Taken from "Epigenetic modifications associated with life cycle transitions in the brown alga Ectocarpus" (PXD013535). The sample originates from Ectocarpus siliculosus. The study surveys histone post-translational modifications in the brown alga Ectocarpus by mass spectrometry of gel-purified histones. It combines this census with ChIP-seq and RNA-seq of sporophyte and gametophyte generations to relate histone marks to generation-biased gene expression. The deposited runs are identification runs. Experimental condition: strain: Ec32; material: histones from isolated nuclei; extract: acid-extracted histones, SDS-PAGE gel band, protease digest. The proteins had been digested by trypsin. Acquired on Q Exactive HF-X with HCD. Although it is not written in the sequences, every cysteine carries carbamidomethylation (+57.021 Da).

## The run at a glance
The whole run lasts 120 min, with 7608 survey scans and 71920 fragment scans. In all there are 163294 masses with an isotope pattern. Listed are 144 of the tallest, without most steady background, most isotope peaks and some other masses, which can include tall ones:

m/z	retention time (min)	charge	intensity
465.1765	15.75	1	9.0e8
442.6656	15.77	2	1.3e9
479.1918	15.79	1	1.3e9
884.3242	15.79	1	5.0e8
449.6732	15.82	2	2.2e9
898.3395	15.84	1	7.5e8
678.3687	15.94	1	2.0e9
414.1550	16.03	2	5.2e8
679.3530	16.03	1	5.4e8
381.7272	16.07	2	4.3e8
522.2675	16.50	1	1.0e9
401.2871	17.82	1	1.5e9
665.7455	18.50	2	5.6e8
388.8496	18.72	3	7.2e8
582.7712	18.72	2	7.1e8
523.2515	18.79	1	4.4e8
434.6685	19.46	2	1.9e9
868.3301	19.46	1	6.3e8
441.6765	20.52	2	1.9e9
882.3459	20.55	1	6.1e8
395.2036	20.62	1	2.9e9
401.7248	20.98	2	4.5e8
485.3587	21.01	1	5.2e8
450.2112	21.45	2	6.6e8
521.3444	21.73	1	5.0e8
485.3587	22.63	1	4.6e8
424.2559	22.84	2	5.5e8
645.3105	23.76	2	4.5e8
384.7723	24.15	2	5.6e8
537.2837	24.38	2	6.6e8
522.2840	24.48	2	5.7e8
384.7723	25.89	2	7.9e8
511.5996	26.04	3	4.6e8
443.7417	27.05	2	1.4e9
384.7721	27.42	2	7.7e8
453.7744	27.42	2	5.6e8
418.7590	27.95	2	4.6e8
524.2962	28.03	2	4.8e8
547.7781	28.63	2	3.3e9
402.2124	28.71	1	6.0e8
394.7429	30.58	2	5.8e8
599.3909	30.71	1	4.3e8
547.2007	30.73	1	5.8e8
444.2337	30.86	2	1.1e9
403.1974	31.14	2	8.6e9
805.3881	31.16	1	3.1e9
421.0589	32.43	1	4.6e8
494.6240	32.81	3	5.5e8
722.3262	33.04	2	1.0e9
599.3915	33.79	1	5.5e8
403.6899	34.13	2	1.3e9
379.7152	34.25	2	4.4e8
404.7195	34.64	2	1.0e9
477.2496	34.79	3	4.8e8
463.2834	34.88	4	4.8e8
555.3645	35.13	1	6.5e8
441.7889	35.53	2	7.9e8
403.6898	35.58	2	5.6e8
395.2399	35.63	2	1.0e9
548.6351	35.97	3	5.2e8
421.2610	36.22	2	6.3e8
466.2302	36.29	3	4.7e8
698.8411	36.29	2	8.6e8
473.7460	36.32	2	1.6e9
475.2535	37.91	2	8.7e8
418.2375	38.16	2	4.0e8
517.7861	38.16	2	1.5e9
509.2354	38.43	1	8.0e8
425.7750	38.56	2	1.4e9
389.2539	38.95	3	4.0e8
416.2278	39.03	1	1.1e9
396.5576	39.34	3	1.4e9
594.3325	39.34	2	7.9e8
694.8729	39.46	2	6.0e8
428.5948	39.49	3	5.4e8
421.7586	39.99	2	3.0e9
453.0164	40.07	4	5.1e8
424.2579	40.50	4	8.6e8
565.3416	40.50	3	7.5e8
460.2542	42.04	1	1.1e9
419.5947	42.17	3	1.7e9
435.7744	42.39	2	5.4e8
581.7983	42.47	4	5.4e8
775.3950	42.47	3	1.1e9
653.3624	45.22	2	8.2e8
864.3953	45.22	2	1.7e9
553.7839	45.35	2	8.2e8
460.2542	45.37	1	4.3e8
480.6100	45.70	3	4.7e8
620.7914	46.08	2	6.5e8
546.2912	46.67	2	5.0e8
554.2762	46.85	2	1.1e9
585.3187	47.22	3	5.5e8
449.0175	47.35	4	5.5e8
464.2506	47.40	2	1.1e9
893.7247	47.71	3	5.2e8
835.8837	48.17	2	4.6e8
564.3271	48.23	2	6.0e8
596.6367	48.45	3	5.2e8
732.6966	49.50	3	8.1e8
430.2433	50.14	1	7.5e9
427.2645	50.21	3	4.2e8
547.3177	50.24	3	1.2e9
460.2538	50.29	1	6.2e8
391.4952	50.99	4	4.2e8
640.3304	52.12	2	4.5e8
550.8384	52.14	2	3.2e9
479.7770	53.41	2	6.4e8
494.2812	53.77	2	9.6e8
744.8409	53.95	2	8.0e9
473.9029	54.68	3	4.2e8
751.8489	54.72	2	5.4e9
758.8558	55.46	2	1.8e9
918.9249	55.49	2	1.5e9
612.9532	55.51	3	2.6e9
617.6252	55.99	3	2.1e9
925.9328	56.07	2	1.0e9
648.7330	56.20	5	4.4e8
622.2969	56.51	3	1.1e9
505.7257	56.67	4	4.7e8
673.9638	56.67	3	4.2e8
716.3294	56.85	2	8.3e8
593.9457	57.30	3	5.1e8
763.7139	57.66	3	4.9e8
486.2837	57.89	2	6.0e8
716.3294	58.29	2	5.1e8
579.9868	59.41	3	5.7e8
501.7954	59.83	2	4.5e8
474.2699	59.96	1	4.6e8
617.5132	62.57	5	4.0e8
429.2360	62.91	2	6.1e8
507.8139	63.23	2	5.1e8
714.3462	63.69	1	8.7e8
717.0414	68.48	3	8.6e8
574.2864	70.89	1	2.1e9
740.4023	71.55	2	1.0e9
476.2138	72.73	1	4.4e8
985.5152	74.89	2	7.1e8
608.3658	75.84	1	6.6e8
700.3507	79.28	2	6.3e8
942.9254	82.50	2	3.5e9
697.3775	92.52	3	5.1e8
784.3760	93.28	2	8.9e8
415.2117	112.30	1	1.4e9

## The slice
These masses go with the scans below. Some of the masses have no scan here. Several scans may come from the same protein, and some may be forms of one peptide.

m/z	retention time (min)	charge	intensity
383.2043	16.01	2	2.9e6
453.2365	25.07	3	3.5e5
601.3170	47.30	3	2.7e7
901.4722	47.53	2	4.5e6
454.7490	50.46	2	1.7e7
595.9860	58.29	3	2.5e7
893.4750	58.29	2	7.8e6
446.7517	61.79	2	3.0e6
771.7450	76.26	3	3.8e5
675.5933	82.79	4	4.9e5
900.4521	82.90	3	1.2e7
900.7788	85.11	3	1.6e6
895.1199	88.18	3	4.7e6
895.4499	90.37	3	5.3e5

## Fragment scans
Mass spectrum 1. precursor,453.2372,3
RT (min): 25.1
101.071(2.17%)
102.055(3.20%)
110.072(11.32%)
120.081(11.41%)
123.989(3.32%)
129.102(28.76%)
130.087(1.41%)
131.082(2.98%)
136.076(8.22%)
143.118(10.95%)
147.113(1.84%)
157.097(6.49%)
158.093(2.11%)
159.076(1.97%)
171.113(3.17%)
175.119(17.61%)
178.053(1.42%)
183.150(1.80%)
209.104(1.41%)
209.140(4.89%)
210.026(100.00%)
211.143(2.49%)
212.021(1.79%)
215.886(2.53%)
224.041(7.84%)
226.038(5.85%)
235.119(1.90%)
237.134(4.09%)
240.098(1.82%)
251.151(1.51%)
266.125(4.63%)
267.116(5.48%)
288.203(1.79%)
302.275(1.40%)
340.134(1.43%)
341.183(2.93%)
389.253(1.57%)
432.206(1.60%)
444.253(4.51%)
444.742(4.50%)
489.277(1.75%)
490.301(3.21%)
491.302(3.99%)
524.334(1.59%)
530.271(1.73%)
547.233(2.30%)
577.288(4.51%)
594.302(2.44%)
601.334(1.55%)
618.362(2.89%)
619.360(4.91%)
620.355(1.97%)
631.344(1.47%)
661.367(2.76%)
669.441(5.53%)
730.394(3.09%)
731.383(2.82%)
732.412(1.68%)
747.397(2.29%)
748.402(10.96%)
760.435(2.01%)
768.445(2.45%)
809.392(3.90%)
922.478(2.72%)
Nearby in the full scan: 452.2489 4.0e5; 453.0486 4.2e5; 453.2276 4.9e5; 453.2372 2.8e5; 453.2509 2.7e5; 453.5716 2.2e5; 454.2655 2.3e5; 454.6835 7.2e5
Match: AVAGHLTQQNYR [fair]
Protein: Light harvesting complex protein (LHCP6, D7FNP8), if the peptide is right
Fragment assignments: y1 at 175.12, imm. H at 110.07, a2 at 143.12, imm. Y at 136.08, b9-18^2 at 444.74, y6 at 809.39, b2 at 171.11, y7 at 922.48, y10^2 at 594.30, imm. Q at 101.07, y1-17 at 158.09, y8^2 at 530.27

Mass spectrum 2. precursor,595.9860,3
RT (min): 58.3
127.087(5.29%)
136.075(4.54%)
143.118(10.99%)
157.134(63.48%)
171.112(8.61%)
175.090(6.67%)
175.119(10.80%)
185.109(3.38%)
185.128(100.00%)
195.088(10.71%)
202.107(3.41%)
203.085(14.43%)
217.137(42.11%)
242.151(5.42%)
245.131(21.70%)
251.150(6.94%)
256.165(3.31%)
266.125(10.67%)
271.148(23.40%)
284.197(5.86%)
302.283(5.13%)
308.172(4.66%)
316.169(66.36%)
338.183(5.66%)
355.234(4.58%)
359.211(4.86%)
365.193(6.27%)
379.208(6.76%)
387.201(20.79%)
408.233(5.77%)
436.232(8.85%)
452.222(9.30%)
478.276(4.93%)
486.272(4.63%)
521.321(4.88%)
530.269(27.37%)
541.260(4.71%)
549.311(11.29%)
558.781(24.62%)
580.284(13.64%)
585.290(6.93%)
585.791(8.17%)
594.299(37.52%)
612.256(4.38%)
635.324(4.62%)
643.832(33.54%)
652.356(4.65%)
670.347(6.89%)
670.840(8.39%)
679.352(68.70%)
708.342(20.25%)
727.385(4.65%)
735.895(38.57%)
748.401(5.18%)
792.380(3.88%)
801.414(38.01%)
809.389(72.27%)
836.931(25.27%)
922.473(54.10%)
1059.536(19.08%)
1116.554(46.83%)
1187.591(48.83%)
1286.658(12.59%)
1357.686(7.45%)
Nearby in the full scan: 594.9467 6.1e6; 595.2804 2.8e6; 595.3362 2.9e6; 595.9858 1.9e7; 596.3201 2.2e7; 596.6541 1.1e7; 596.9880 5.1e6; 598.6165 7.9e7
Match: IAMLAVAGHLTQQNYR [firm]
Protein: Light harvesting complex protein (LHCP6, D7FNP8)
Fragment assignments: b2 at 185.13, y6 at 809.39, y12^2 at 679.35, b3 at 316.17, a2 at 157.13, y7 at 922.47, y10 at 1187.59, y9 at 1116.55, ML-28 internal at 217.14, y13^2 at 735.90, y14^2 at 801.41, y10^2 at 594.30, y11^2 at 643.83, y8^2 at 530.27, y15^2 at 836.93, y9^2 at 558.78, ML internal at 245.13, y5 at 708.34, y8 at 1059.54, AM internal at 203.09, y4 at 580.28, y11 at 1286.66, AV-28 internal at 143.12, y1 at 175.12, GH internal at 195.09, AGH internal at 266.13, y3 at 452.22, AV internal at 171.11, y12-17^2 at 670.84, y10-17^2 at 585.79, y12 at 1357.69, HL internal at 251.15, y10-18^2 at 585.29, y12-18^2 at 670.35, AGHL internal at 379.21, AM-28 internal at 175.09, VAGH internal at 365.19, LAV internal at 284.20, y2 at 338.18, AVA internal at 242.15, GHL internal at 308.17, y13-17^2 at 727.39, y11-17^2 at 635.32, LAVA internal at 355.23, imm. Y at 136.08

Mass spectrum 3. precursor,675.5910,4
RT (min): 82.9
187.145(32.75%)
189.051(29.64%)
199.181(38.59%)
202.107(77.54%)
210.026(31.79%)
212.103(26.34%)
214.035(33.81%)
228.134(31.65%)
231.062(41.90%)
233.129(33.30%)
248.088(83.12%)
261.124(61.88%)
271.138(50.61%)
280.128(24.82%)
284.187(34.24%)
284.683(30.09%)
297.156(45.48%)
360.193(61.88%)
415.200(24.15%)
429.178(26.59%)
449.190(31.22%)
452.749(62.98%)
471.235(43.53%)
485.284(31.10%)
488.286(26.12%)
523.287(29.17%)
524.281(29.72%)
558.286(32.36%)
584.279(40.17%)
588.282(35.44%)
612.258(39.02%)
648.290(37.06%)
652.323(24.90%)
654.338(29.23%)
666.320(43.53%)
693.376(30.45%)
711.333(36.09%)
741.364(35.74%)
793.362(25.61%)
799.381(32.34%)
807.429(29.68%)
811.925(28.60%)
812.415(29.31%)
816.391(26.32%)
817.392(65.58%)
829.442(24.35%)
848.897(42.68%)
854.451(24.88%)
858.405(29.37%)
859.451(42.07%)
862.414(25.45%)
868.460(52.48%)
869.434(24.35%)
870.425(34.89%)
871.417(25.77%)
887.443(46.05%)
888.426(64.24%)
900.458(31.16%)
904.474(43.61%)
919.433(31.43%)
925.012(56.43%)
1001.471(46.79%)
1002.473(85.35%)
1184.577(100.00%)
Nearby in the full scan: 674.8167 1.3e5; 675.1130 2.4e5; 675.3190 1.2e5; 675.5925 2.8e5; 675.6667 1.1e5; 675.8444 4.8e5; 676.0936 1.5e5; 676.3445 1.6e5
Match: LPGM[Oxidation]LSFKDNVSFEDVPNGLAAFSK [good]
Protein: Light harvesting complex protein (LHCP6, D7FNP8)
Fragment assignments: y9^2 at 452.75, y9 at 904.47, b15^2 at 848.90, y14^2 at 741.36, y8 at 807.43, y5 at 523.29, b4 at 415.20

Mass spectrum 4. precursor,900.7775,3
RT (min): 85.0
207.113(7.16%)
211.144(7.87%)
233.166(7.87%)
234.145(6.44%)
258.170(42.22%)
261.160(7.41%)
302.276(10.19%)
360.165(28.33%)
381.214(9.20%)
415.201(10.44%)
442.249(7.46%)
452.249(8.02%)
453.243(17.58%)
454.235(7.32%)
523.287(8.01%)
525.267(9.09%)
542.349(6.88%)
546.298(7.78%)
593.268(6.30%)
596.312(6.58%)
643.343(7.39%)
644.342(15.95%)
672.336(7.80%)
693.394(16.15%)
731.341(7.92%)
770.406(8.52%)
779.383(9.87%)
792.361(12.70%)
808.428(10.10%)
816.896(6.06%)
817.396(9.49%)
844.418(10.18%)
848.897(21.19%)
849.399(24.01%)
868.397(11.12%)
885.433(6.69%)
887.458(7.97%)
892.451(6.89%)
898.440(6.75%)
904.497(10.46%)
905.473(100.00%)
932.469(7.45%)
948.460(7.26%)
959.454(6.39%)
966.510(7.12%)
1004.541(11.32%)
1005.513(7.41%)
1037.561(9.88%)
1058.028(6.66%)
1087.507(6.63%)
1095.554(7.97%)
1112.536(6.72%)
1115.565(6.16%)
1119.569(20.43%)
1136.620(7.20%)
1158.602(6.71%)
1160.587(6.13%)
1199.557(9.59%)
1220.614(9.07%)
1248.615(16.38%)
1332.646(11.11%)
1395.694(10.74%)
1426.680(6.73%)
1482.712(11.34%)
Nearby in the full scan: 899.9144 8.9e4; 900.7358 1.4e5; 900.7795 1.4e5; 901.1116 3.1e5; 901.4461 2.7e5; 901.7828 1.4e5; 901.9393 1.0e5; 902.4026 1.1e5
Against scan 3, this peptide measures about 0.98 Da heavier. Recurring here: scan 3's b4, b15^2 and y5. Shifted by that mass, divided by the ion's charge: scan 3's y9^2 to 453.24.
Match: LPGM[Oxidation]LSFKDNVSFEDVPN[Deamidated]GLAAFSK [firm]
Protein: Light harvesting complex protein (LHCP6, D7FNP8)
Fragment assignments: y9 at 905.47, b15^2 isotope at 849.40, b15^2 at 848.90, y9^2 at 453.24, y12 at 1248.62, y7 at 693.39, y14 at 1482.71, y10 at 1004.54, y13 at 1395.69, b4 at 415.20, y8 at 808.43, y3 at 381.21, PN[Deamidated]GLAA internal at 525.27, y4 at 452.25, y5 at 523.29, y9-18 at 887.46, b2 at 211.14, b9 at 1005.51, b16^2 at 898.44, y2 at 234.15

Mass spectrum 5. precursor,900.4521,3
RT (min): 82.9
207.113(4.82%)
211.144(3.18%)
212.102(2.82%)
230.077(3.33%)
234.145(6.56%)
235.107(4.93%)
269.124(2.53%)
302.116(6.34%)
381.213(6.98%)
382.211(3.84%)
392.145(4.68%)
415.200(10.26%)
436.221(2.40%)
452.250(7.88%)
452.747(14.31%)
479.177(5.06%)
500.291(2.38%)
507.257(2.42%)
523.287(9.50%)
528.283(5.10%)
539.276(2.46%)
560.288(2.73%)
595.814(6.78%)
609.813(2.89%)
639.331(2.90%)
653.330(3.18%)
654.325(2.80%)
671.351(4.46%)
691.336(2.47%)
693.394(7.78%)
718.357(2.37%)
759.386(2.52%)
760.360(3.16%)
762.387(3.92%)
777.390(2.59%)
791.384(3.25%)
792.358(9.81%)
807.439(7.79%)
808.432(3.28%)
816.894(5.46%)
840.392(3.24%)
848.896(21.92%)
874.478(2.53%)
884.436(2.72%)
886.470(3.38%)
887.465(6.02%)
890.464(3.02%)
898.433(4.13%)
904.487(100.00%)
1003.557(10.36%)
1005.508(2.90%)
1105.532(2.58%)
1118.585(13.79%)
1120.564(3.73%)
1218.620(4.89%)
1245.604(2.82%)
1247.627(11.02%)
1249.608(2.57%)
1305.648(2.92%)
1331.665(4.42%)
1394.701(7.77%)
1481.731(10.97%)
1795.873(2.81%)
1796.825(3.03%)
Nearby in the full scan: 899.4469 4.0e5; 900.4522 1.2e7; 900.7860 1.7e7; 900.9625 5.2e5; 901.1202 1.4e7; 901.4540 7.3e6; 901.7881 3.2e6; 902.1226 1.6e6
The same neutral mass as scan 3, in a different charge state and at about the same time. Recurring here: scan 3's b4, b15^2, y5, y8, y9 and y9^2.
Match: LPGM[Oxidation]LSFKDNVSFEDVPNGLAAFSK [firm]
Protein: Light harvesting complex protein (LHCP6, D7FNP8)
Fragment assignments: y9 at 904.49, b15^2 at 848.90, y9^2 at 452.75, y11 at 1118.59, y12 at 1247.63, y14 at 1481.73, y10 at 1003.56, b4 at 415.20, y5 at 523.29, y4 at 452.25, y8 at 807.44, y7 at 693.39, y13 at 1394.70, y3 at 381.21, y2 at 234.15, PGM[Oxidation] internal at 302.12, y9-17 at 887.47, b5 at 528.28, SFED internal at 479.18, SF internal at 235.11, b11 at 1218.62, SF-28 internal at 207.11, FED internal at 392.15, b16^2 at 898.43, b7 at 762.39, PNGL internal at 382.21, y9-18 at 886.47, DN internal at 230.08, b14^2 at 791.38, b15-17^2 at 840.39, b12^2 at 653.33, b2 at 211.14, b12 at 1305.65, b9 at 1005.51, b11^2 at 609.81, PN internal at 212.10, b16 at 1795.87, PNG internal at 269.12, a5 at 500.29, b13-17^2 at 718.36

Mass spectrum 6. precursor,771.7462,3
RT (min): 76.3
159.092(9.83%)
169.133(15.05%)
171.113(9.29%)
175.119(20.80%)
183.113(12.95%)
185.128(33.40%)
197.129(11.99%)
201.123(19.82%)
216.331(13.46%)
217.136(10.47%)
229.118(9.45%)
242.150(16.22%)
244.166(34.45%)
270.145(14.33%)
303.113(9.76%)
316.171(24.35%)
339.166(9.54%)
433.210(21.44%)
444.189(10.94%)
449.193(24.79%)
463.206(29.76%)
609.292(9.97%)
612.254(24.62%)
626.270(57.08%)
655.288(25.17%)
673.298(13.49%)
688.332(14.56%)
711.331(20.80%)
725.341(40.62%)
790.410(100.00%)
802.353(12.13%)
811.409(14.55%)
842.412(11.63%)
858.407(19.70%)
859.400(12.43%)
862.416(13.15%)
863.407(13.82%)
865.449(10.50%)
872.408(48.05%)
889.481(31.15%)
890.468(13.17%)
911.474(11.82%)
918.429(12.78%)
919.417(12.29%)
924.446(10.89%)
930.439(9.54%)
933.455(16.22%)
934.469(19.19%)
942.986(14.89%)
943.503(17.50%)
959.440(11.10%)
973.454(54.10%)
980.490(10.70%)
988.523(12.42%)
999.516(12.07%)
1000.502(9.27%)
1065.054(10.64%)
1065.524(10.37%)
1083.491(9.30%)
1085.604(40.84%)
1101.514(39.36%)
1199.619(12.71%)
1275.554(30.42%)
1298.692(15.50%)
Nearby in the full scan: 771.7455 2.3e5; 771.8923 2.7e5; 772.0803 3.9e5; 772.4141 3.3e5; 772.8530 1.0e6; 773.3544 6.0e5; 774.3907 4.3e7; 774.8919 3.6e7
Match: IAMLAVAGHLTQQNYRLPGM[Oxidation]L [speculative]
Protein: Light harvesting complex protein (LHCP6, D7FNP8), if the peptide is right
Fragment assignments: b2 at 185.13, b3 at 316.17, y4 at 433.21, y17-17^2 at 934.47, y17^2 at 942.99, y18^2 at 999.52, y19^2 at 1065.05, y7 at 865.45

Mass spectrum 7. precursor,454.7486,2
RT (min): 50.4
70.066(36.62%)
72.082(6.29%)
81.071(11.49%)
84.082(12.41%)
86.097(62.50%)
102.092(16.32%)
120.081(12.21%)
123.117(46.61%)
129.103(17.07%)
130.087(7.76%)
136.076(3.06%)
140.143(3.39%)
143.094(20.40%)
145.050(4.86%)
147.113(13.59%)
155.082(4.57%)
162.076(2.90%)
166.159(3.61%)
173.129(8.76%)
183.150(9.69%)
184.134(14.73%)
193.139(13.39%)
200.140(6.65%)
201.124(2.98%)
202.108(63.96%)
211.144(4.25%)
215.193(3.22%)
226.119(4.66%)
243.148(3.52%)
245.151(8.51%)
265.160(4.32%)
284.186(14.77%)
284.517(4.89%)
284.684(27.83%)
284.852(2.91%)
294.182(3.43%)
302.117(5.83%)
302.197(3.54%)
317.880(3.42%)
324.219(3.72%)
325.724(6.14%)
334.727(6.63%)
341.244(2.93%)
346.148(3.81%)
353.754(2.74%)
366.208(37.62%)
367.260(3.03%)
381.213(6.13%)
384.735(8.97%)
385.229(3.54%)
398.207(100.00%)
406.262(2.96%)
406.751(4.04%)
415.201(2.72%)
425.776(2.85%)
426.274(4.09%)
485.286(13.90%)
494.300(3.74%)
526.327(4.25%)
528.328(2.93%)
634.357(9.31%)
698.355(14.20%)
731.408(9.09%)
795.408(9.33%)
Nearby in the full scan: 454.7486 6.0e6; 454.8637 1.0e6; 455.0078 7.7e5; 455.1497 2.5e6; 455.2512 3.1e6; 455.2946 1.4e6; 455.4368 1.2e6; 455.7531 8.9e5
Match: LPGM[Oxidation]LSFK [firm]
Protein: Light harvesting complex protein (LHCP6, D7FNP8)
Fragment assignments: y7^2 at 398.21, imm. L/I at 86.10, y7-64^2 at 366.21, imm. P at 70.07, y1-18 at 129.10, y6 at 698.36, y1 at 147.11, imm. K-17 at 84.08, imm. F at 120.08, a2 at 183.15, y7 at 795.41, y6-64 at 634.36, y7-64 at 731.41, y1-17 at 130.09, y3 at 381.21, PGM[Oxidation] internal at 302.12, b2 at 211.14, y4 at 494.30, y2 at 294.18, b4 at 415.20

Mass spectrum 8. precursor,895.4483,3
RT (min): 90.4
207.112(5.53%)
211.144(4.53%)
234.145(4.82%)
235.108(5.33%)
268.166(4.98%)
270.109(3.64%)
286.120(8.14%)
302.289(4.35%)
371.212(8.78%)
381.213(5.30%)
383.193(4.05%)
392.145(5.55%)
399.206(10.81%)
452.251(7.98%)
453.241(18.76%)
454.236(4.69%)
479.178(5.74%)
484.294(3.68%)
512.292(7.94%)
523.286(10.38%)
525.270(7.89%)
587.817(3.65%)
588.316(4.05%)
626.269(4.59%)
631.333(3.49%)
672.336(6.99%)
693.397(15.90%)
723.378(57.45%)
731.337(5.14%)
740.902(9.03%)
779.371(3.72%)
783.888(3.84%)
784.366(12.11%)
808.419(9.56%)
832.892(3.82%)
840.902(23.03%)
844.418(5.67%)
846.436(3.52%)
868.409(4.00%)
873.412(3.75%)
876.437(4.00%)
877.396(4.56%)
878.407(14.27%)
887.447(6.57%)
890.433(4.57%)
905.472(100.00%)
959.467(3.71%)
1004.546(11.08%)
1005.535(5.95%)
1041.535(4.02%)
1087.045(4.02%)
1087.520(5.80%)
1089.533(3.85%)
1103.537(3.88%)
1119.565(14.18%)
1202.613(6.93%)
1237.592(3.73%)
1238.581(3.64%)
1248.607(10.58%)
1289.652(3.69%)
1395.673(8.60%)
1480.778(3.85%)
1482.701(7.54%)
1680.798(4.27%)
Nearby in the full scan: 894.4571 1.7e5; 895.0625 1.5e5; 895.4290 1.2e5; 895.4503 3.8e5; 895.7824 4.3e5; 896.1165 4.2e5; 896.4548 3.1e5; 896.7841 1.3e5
Compared with scan 4, this peptide measures about 15.99 Da lighter. Shared peaks include scan 4's y7, y8, y9, y9^2, y10, y12, y13 and y14. Shifted by that mass, divided by the ion's charge: that scan's b4 to 399.21, b15^2 to 840.90, b16^2 to 890.43.
Match: LPGMLSFKDNVSFEDVPN[Deamidated]GLAAFSK [firm]
Protein: Light harvesting complex protein (LHCP6, D7FNP8)
Fragment assignments: y9 at 905.47, b15^2 at 840.90, y9^2 at 453.24, y7 at 693.40, y11 at 1119.57, y10 at 1004.55, b4 at 399.21, y12 at 1248.61, y5 at 523.29, y8 at 808.42, a4 at 371.21, y13 at 1395.67, PGM internal at 286.12, y4 at 452.25, b5 at 512.29, PN[Deamidated]GLAA internal at 525.27, y14 at 1482.70, b11 at 1202.61, y9-18 at 887.45, SFED internal at 479.18, FED internal at 392.15, SF-28 internal at 207.11, SF internal at 235.11, y3 at 381.21, b3 at 268.17, y2 at 234.15, b16^2 at 890.43, b2 at 211.14, b15 at 1680.80, PN[Deamidated]GL internal at 383.19, y20^2 at 1087.05, b10 at 1103.54, y23^2 at 1237.59, b12 at 1289.65, a5 at 484.29, PN[Deamidated]G internal at 270.11

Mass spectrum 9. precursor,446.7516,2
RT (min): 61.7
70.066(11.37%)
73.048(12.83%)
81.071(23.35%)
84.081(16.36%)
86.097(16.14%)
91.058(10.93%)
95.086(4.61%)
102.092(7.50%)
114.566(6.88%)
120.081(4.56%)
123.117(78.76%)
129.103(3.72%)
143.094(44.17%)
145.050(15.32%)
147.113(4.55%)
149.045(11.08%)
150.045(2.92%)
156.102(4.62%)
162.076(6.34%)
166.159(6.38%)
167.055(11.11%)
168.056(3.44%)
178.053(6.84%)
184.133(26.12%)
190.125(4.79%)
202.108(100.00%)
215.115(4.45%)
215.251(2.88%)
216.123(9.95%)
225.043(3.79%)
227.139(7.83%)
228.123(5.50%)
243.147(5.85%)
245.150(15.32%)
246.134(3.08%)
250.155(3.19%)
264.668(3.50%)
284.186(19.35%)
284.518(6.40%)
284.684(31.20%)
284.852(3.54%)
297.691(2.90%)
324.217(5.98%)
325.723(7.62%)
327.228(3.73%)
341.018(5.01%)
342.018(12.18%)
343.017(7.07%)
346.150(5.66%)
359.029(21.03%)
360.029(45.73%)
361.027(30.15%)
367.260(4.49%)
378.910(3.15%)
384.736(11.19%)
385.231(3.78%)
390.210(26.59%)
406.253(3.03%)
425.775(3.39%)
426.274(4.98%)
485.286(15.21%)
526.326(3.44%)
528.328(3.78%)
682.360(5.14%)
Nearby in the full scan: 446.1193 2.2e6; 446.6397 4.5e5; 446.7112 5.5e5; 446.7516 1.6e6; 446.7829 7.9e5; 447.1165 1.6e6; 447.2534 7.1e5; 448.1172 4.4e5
Relative to scan 7, the neutral mass is about 15.99 Da lighter. Shared peaks include scan 7's y1. Moved by the same mass, divided by the ion's charge: that scan's y6 to 682.36, y7^2 to 390.21.
Match: LPGMLSFK [good]
Protein: Light harvesting complex protein (LHCP6, D7FNP8)
Fragment assignments: y7^2 at 390.21, imm. K-17 at 84.08, imm. L/I at 86.10, imm. P at 70.07, y6 at 682.36, imm. F at 120.08, y1 at 147.11, y1-18 at 129.10, b3-18 at 250.16

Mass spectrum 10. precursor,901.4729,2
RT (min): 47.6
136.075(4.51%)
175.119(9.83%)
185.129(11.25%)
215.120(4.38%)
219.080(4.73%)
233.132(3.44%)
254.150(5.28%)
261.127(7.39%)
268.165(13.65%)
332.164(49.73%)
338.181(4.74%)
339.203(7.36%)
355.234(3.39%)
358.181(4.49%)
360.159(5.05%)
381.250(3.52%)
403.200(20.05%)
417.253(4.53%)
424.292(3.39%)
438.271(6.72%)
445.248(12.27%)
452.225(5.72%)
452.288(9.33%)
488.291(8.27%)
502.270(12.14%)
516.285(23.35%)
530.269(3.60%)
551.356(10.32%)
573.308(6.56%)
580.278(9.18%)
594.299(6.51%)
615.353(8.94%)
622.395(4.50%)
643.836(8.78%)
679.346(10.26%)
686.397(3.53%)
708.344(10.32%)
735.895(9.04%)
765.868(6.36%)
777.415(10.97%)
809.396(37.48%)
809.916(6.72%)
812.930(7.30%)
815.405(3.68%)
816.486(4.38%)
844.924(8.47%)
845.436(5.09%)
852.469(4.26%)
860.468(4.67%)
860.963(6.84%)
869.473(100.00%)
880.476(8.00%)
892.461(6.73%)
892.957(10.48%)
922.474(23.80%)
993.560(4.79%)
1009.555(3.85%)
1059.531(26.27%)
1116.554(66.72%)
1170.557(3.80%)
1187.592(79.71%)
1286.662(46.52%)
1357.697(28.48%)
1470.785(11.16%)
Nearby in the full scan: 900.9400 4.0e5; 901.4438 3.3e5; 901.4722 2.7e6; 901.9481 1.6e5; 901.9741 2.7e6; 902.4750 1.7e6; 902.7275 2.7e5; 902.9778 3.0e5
Relative to scan 2, this peptide measures about 16.00 Da heavier. The peaks in common include scan 2's y9, y10, y10^2, y11, y11^2, y12, y12^2 and y13^2. Moved by the same mass, divided by the ion's charge: scan 2's b3 to 332.16, y15^2 to 844.92.
Match: IAM[Oxidation]LAVAGHLTQQNYR [firm]
Protein: Light harvesting complex protein (LHCP6, D7FNP8)
Fragment assignments: precursor-64^2 at 869.47, y10 at 1187.59, y9 at 1116.55, b3 at 332.16, y11 at 1286.66, y6 at 809.40, y12 at 1357.70, y8 at 1059.53, y7 at 922.47, b5 at 516.29, AM[Oxidation]LA internal at 403.20, b3-64 at 268.17, b4 at 445.25, b2 at 185.13, y13 at 1470.79, precursor-17^2 at 892.96, b6-64 at 551.36, y5 at 708.34, y12^2 at 679.35, y1 at 175.12, b5-64 at 452.29, y4 at 580.28, y13^2 at 735.90, b6 at 615.35, y11^2 at 643.84, y15^2 at 844.92, a5 at 488.29, b9 at 880.48, M[Oxidation]L internal at 261.13, y15-64^2 at 812.93, precursor-18^2 at 892.46, y10^2 at 594.30, y3 at 452.23, b10 at 993.56, y2 at 338.18, AM[Oxidation] internal at 219.08, a4 at 417.25, imm. Y at 136.08, b7-64 at 622.40, y10-17 at 1170.56, y8^2 at 530.27, b7 at 686.40, b4-64 at 381.25, M[Oxidation]L-28 internal at 233.13, LAVA internal at 355.23

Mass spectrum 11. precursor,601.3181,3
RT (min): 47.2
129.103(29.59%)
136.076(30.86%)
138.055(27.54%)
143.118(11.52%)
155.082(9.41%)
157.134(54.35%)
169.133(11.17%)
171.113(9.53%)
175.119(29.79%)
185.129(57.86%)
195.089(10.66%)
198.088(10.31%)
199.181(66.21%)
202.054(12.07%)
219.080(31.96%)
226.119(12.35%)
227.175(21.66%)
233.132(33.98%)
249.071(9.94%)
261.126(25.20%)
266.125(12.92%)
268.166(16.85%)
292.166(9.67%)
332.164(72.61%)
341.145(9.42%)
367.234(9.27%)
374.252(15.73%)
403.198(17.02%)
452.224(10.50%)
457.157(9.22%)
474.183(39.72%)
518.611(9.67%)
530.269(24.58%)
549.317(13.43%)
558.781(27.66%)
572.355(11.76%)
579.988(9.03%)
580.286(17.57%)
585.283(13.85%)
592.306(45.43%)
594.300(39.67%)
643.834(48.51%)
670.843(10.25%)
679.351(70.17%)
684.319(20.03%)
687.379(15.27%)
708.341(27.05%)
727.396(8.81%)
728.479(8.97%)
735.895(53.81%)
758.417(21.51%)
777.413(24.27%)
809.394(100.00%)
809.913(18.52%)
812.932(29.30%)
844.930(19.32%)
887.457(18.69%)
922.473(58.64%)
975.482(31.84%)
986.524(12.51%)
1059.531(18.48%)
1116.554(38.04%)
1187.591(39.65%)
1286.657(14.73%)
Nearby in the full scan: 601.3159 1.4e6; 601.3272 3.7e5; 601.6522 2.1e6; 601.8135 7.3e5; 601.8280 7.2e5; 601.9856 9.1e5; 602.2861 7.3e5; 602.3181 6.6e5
The same neutral mass as scan 10, at another charge and at about the same time. The peaks in common include that scan's y9, y10, y10^2, y11, y11^2, y12^2, y13^2 and y15^2.
Match: IAM[Oxidation]LAVAGHLTQQNYR [firm]
Protein: Light harvesting complex protein (LHCP6, D7FNP8)
Fragment assignments: y6 at 809.39, b3 at 332.16, y12^2 at 679.35, y7 at 922.47, b2 at 185.13, a2 at 157.13, y13^2 at 735.90, y11^2 at 643.83, y10^2 at 594.30, y10 at 1187.59, y9 at 1116.55, M[Oxidation]L-28 internal at 233.13, AM[Oxidation] internal at 219.08, imm. Y at 136.08, y1 at 175.12, y15-64^2 at 812.93, y9^2 at 558.78, y5 at 708.34, M[Oxidation]L internal at 261.13, y8^2 at 530.27, y15^2 at 844.93, y8 at 1059.53, y4 at 580.29, AM[Oxidation]LA internal at 403.20, b3-64 at 268.17, y11 at 1286.66, AGH internal at 266.13, AV-28 internal at 143.12, GH internal at 195.09, y3 at 452.22, y12-17^2 at 670.84, AV internal at 171.11, precursor-64^3 at 579.99

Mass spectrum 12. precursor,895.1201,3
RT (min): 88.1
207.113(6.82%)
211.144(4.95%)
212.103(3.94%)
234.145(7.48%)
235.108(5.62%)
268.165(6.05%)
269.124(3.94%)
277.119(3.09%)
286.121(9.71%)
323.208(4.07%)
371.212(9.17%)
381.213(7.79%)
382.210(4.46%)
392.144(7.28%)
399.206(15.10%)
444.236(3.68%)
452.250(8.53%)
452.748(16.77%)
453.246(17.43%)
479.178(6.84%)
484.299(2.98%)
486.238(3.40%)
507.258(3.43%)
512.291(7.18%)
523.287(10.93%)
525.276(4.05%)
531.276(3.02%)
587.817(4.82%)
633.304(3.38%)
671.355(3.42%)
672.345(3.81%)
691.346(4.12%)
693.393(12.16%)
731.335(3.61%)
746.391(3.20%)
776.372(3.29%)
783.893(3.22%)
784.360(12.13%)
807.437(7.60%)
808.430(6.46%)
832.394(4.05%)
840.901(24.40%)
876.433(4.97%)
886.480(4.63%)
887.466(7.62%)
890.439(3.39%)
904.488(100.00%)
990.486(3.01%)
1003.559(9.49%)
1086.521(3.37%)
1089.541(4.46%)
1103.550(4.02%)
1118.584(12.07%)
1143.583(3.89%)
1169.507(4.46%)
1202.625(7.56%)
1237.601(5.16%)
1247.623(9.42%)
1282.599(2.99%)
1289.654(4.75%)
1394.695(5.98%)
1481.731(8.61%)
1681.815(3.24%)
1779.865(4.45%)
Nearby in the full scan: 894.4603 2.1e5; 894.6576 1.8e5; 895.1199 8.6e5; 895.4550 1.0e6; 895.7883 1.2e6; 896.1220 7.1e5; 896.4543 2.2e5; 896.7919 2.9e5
Relative to scan 8, this peptide measures about 0.98 Da lighter. The peaks in common include that scan's b12, b15^2, b16^2, y2, y3, y4, y5 and y7. Shifted by that mass, divided by the ion's charge: scan 8's y8 to 807.44, y9 to 904.49, y9^2 to 452.75, y10 to 1003.56, y11 to 1118.58.
Match: LPGMLSFKDNVSFEDVPNGLAAFSK [firm]
Protein: Light harvesting complex protein (LHCP6, D7FNP8)
Fragment assignments: y9 at 904.49, b15^2 at 840.90, PNGLA internal at 453.25, y9^2 at 452.75, b4 at 399.21, y7 at 693.39, y11 at 1118.58, y5 at 523.29, PGM internal at 286.12, y10 at 1003.56, y12 at 1247.62, a4 at 371.21, y14 at 1481.73, y4 at 452.25, y3 at 381.21, y9-17 at 887.47, y8 at 807.44, b11 at 1202.63, y2 at 234.15, FED internal at 392.14, b5 at 512.29, SFED internal at 479.18, SF-28 internal at 207.11, b3 at 268.17, y13 at 1394.70, SF internal at 235.11, b2 at 211.14, b12 at 1289.65, y9-18 at 886.48, PNGL internal at 382.21, b16 at 1779.87, b15-17^2 at 832.39, b10 at 1103.55, PN internal at 212.10, PNG internal at 269.12, y9-17^2 at 444.24, PGMLS internal at 486.24, b16^2 at 890.44, PGMLSF internal at 633.30, b7 at 746.39, FE internal at 277.12

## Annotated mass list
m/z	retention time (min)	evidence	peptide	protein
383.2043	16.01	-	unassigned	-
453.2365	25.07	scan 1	AVAGHLTQQNYR (uncertain)	LHCP6, if the peptide is right
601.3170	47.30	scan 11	IAM[Oxidation]LAVAGHLTQQNYR	LHCP6
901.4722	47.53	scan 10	IAM[Oxidation]LAVAGHLTQQNYR	LHCP6
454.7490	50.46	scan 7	LPGM[Oxidation]LSFK	LHCP6
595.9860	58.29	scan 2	IAMLAVAGHLTQQNYR	LHCP6
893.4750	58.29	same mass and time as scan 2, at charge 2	IAMLAVAGHLTQQNYR	LHCP6
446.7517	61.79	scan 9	LPGMLSFK	LHCP6
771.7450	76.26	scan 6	IAMLAVAGHLTQQNYRLPGM[Oxidation]L (only a guess)	LHCP6, if the peptide is right
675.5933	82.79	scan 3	LPGM[Oxidation]LSFKDNVSFEDVPNGLAAFSK	LHCP6
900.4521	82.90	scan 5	LPGM[Oxidation]LSFKDNVSFEDVPNGLAAFSK	LHCP6
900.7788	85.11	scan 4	LPGM[Oxidation]LSFKDNVSFEDVPN[Deamidated]GLAAFSK	LHCP6
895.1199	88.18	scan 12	LPGMLSFKDNVSFEDVPNGLAAFSK	LHCP6
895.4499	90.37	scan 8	LPGMLSFKDNVSFEDVPN[Deamidated]GLAAFSK	LHCP6

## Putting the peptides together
- Scans 2, 3, 4, 5, 7, 8, 9, 10, 11 and 12: 3 peptides of Light harvesting complex protein (LHCP6, D7FNP8). These scans cover residues 43-83 of its 179 residues. Scans 1 and 6 may belong here too.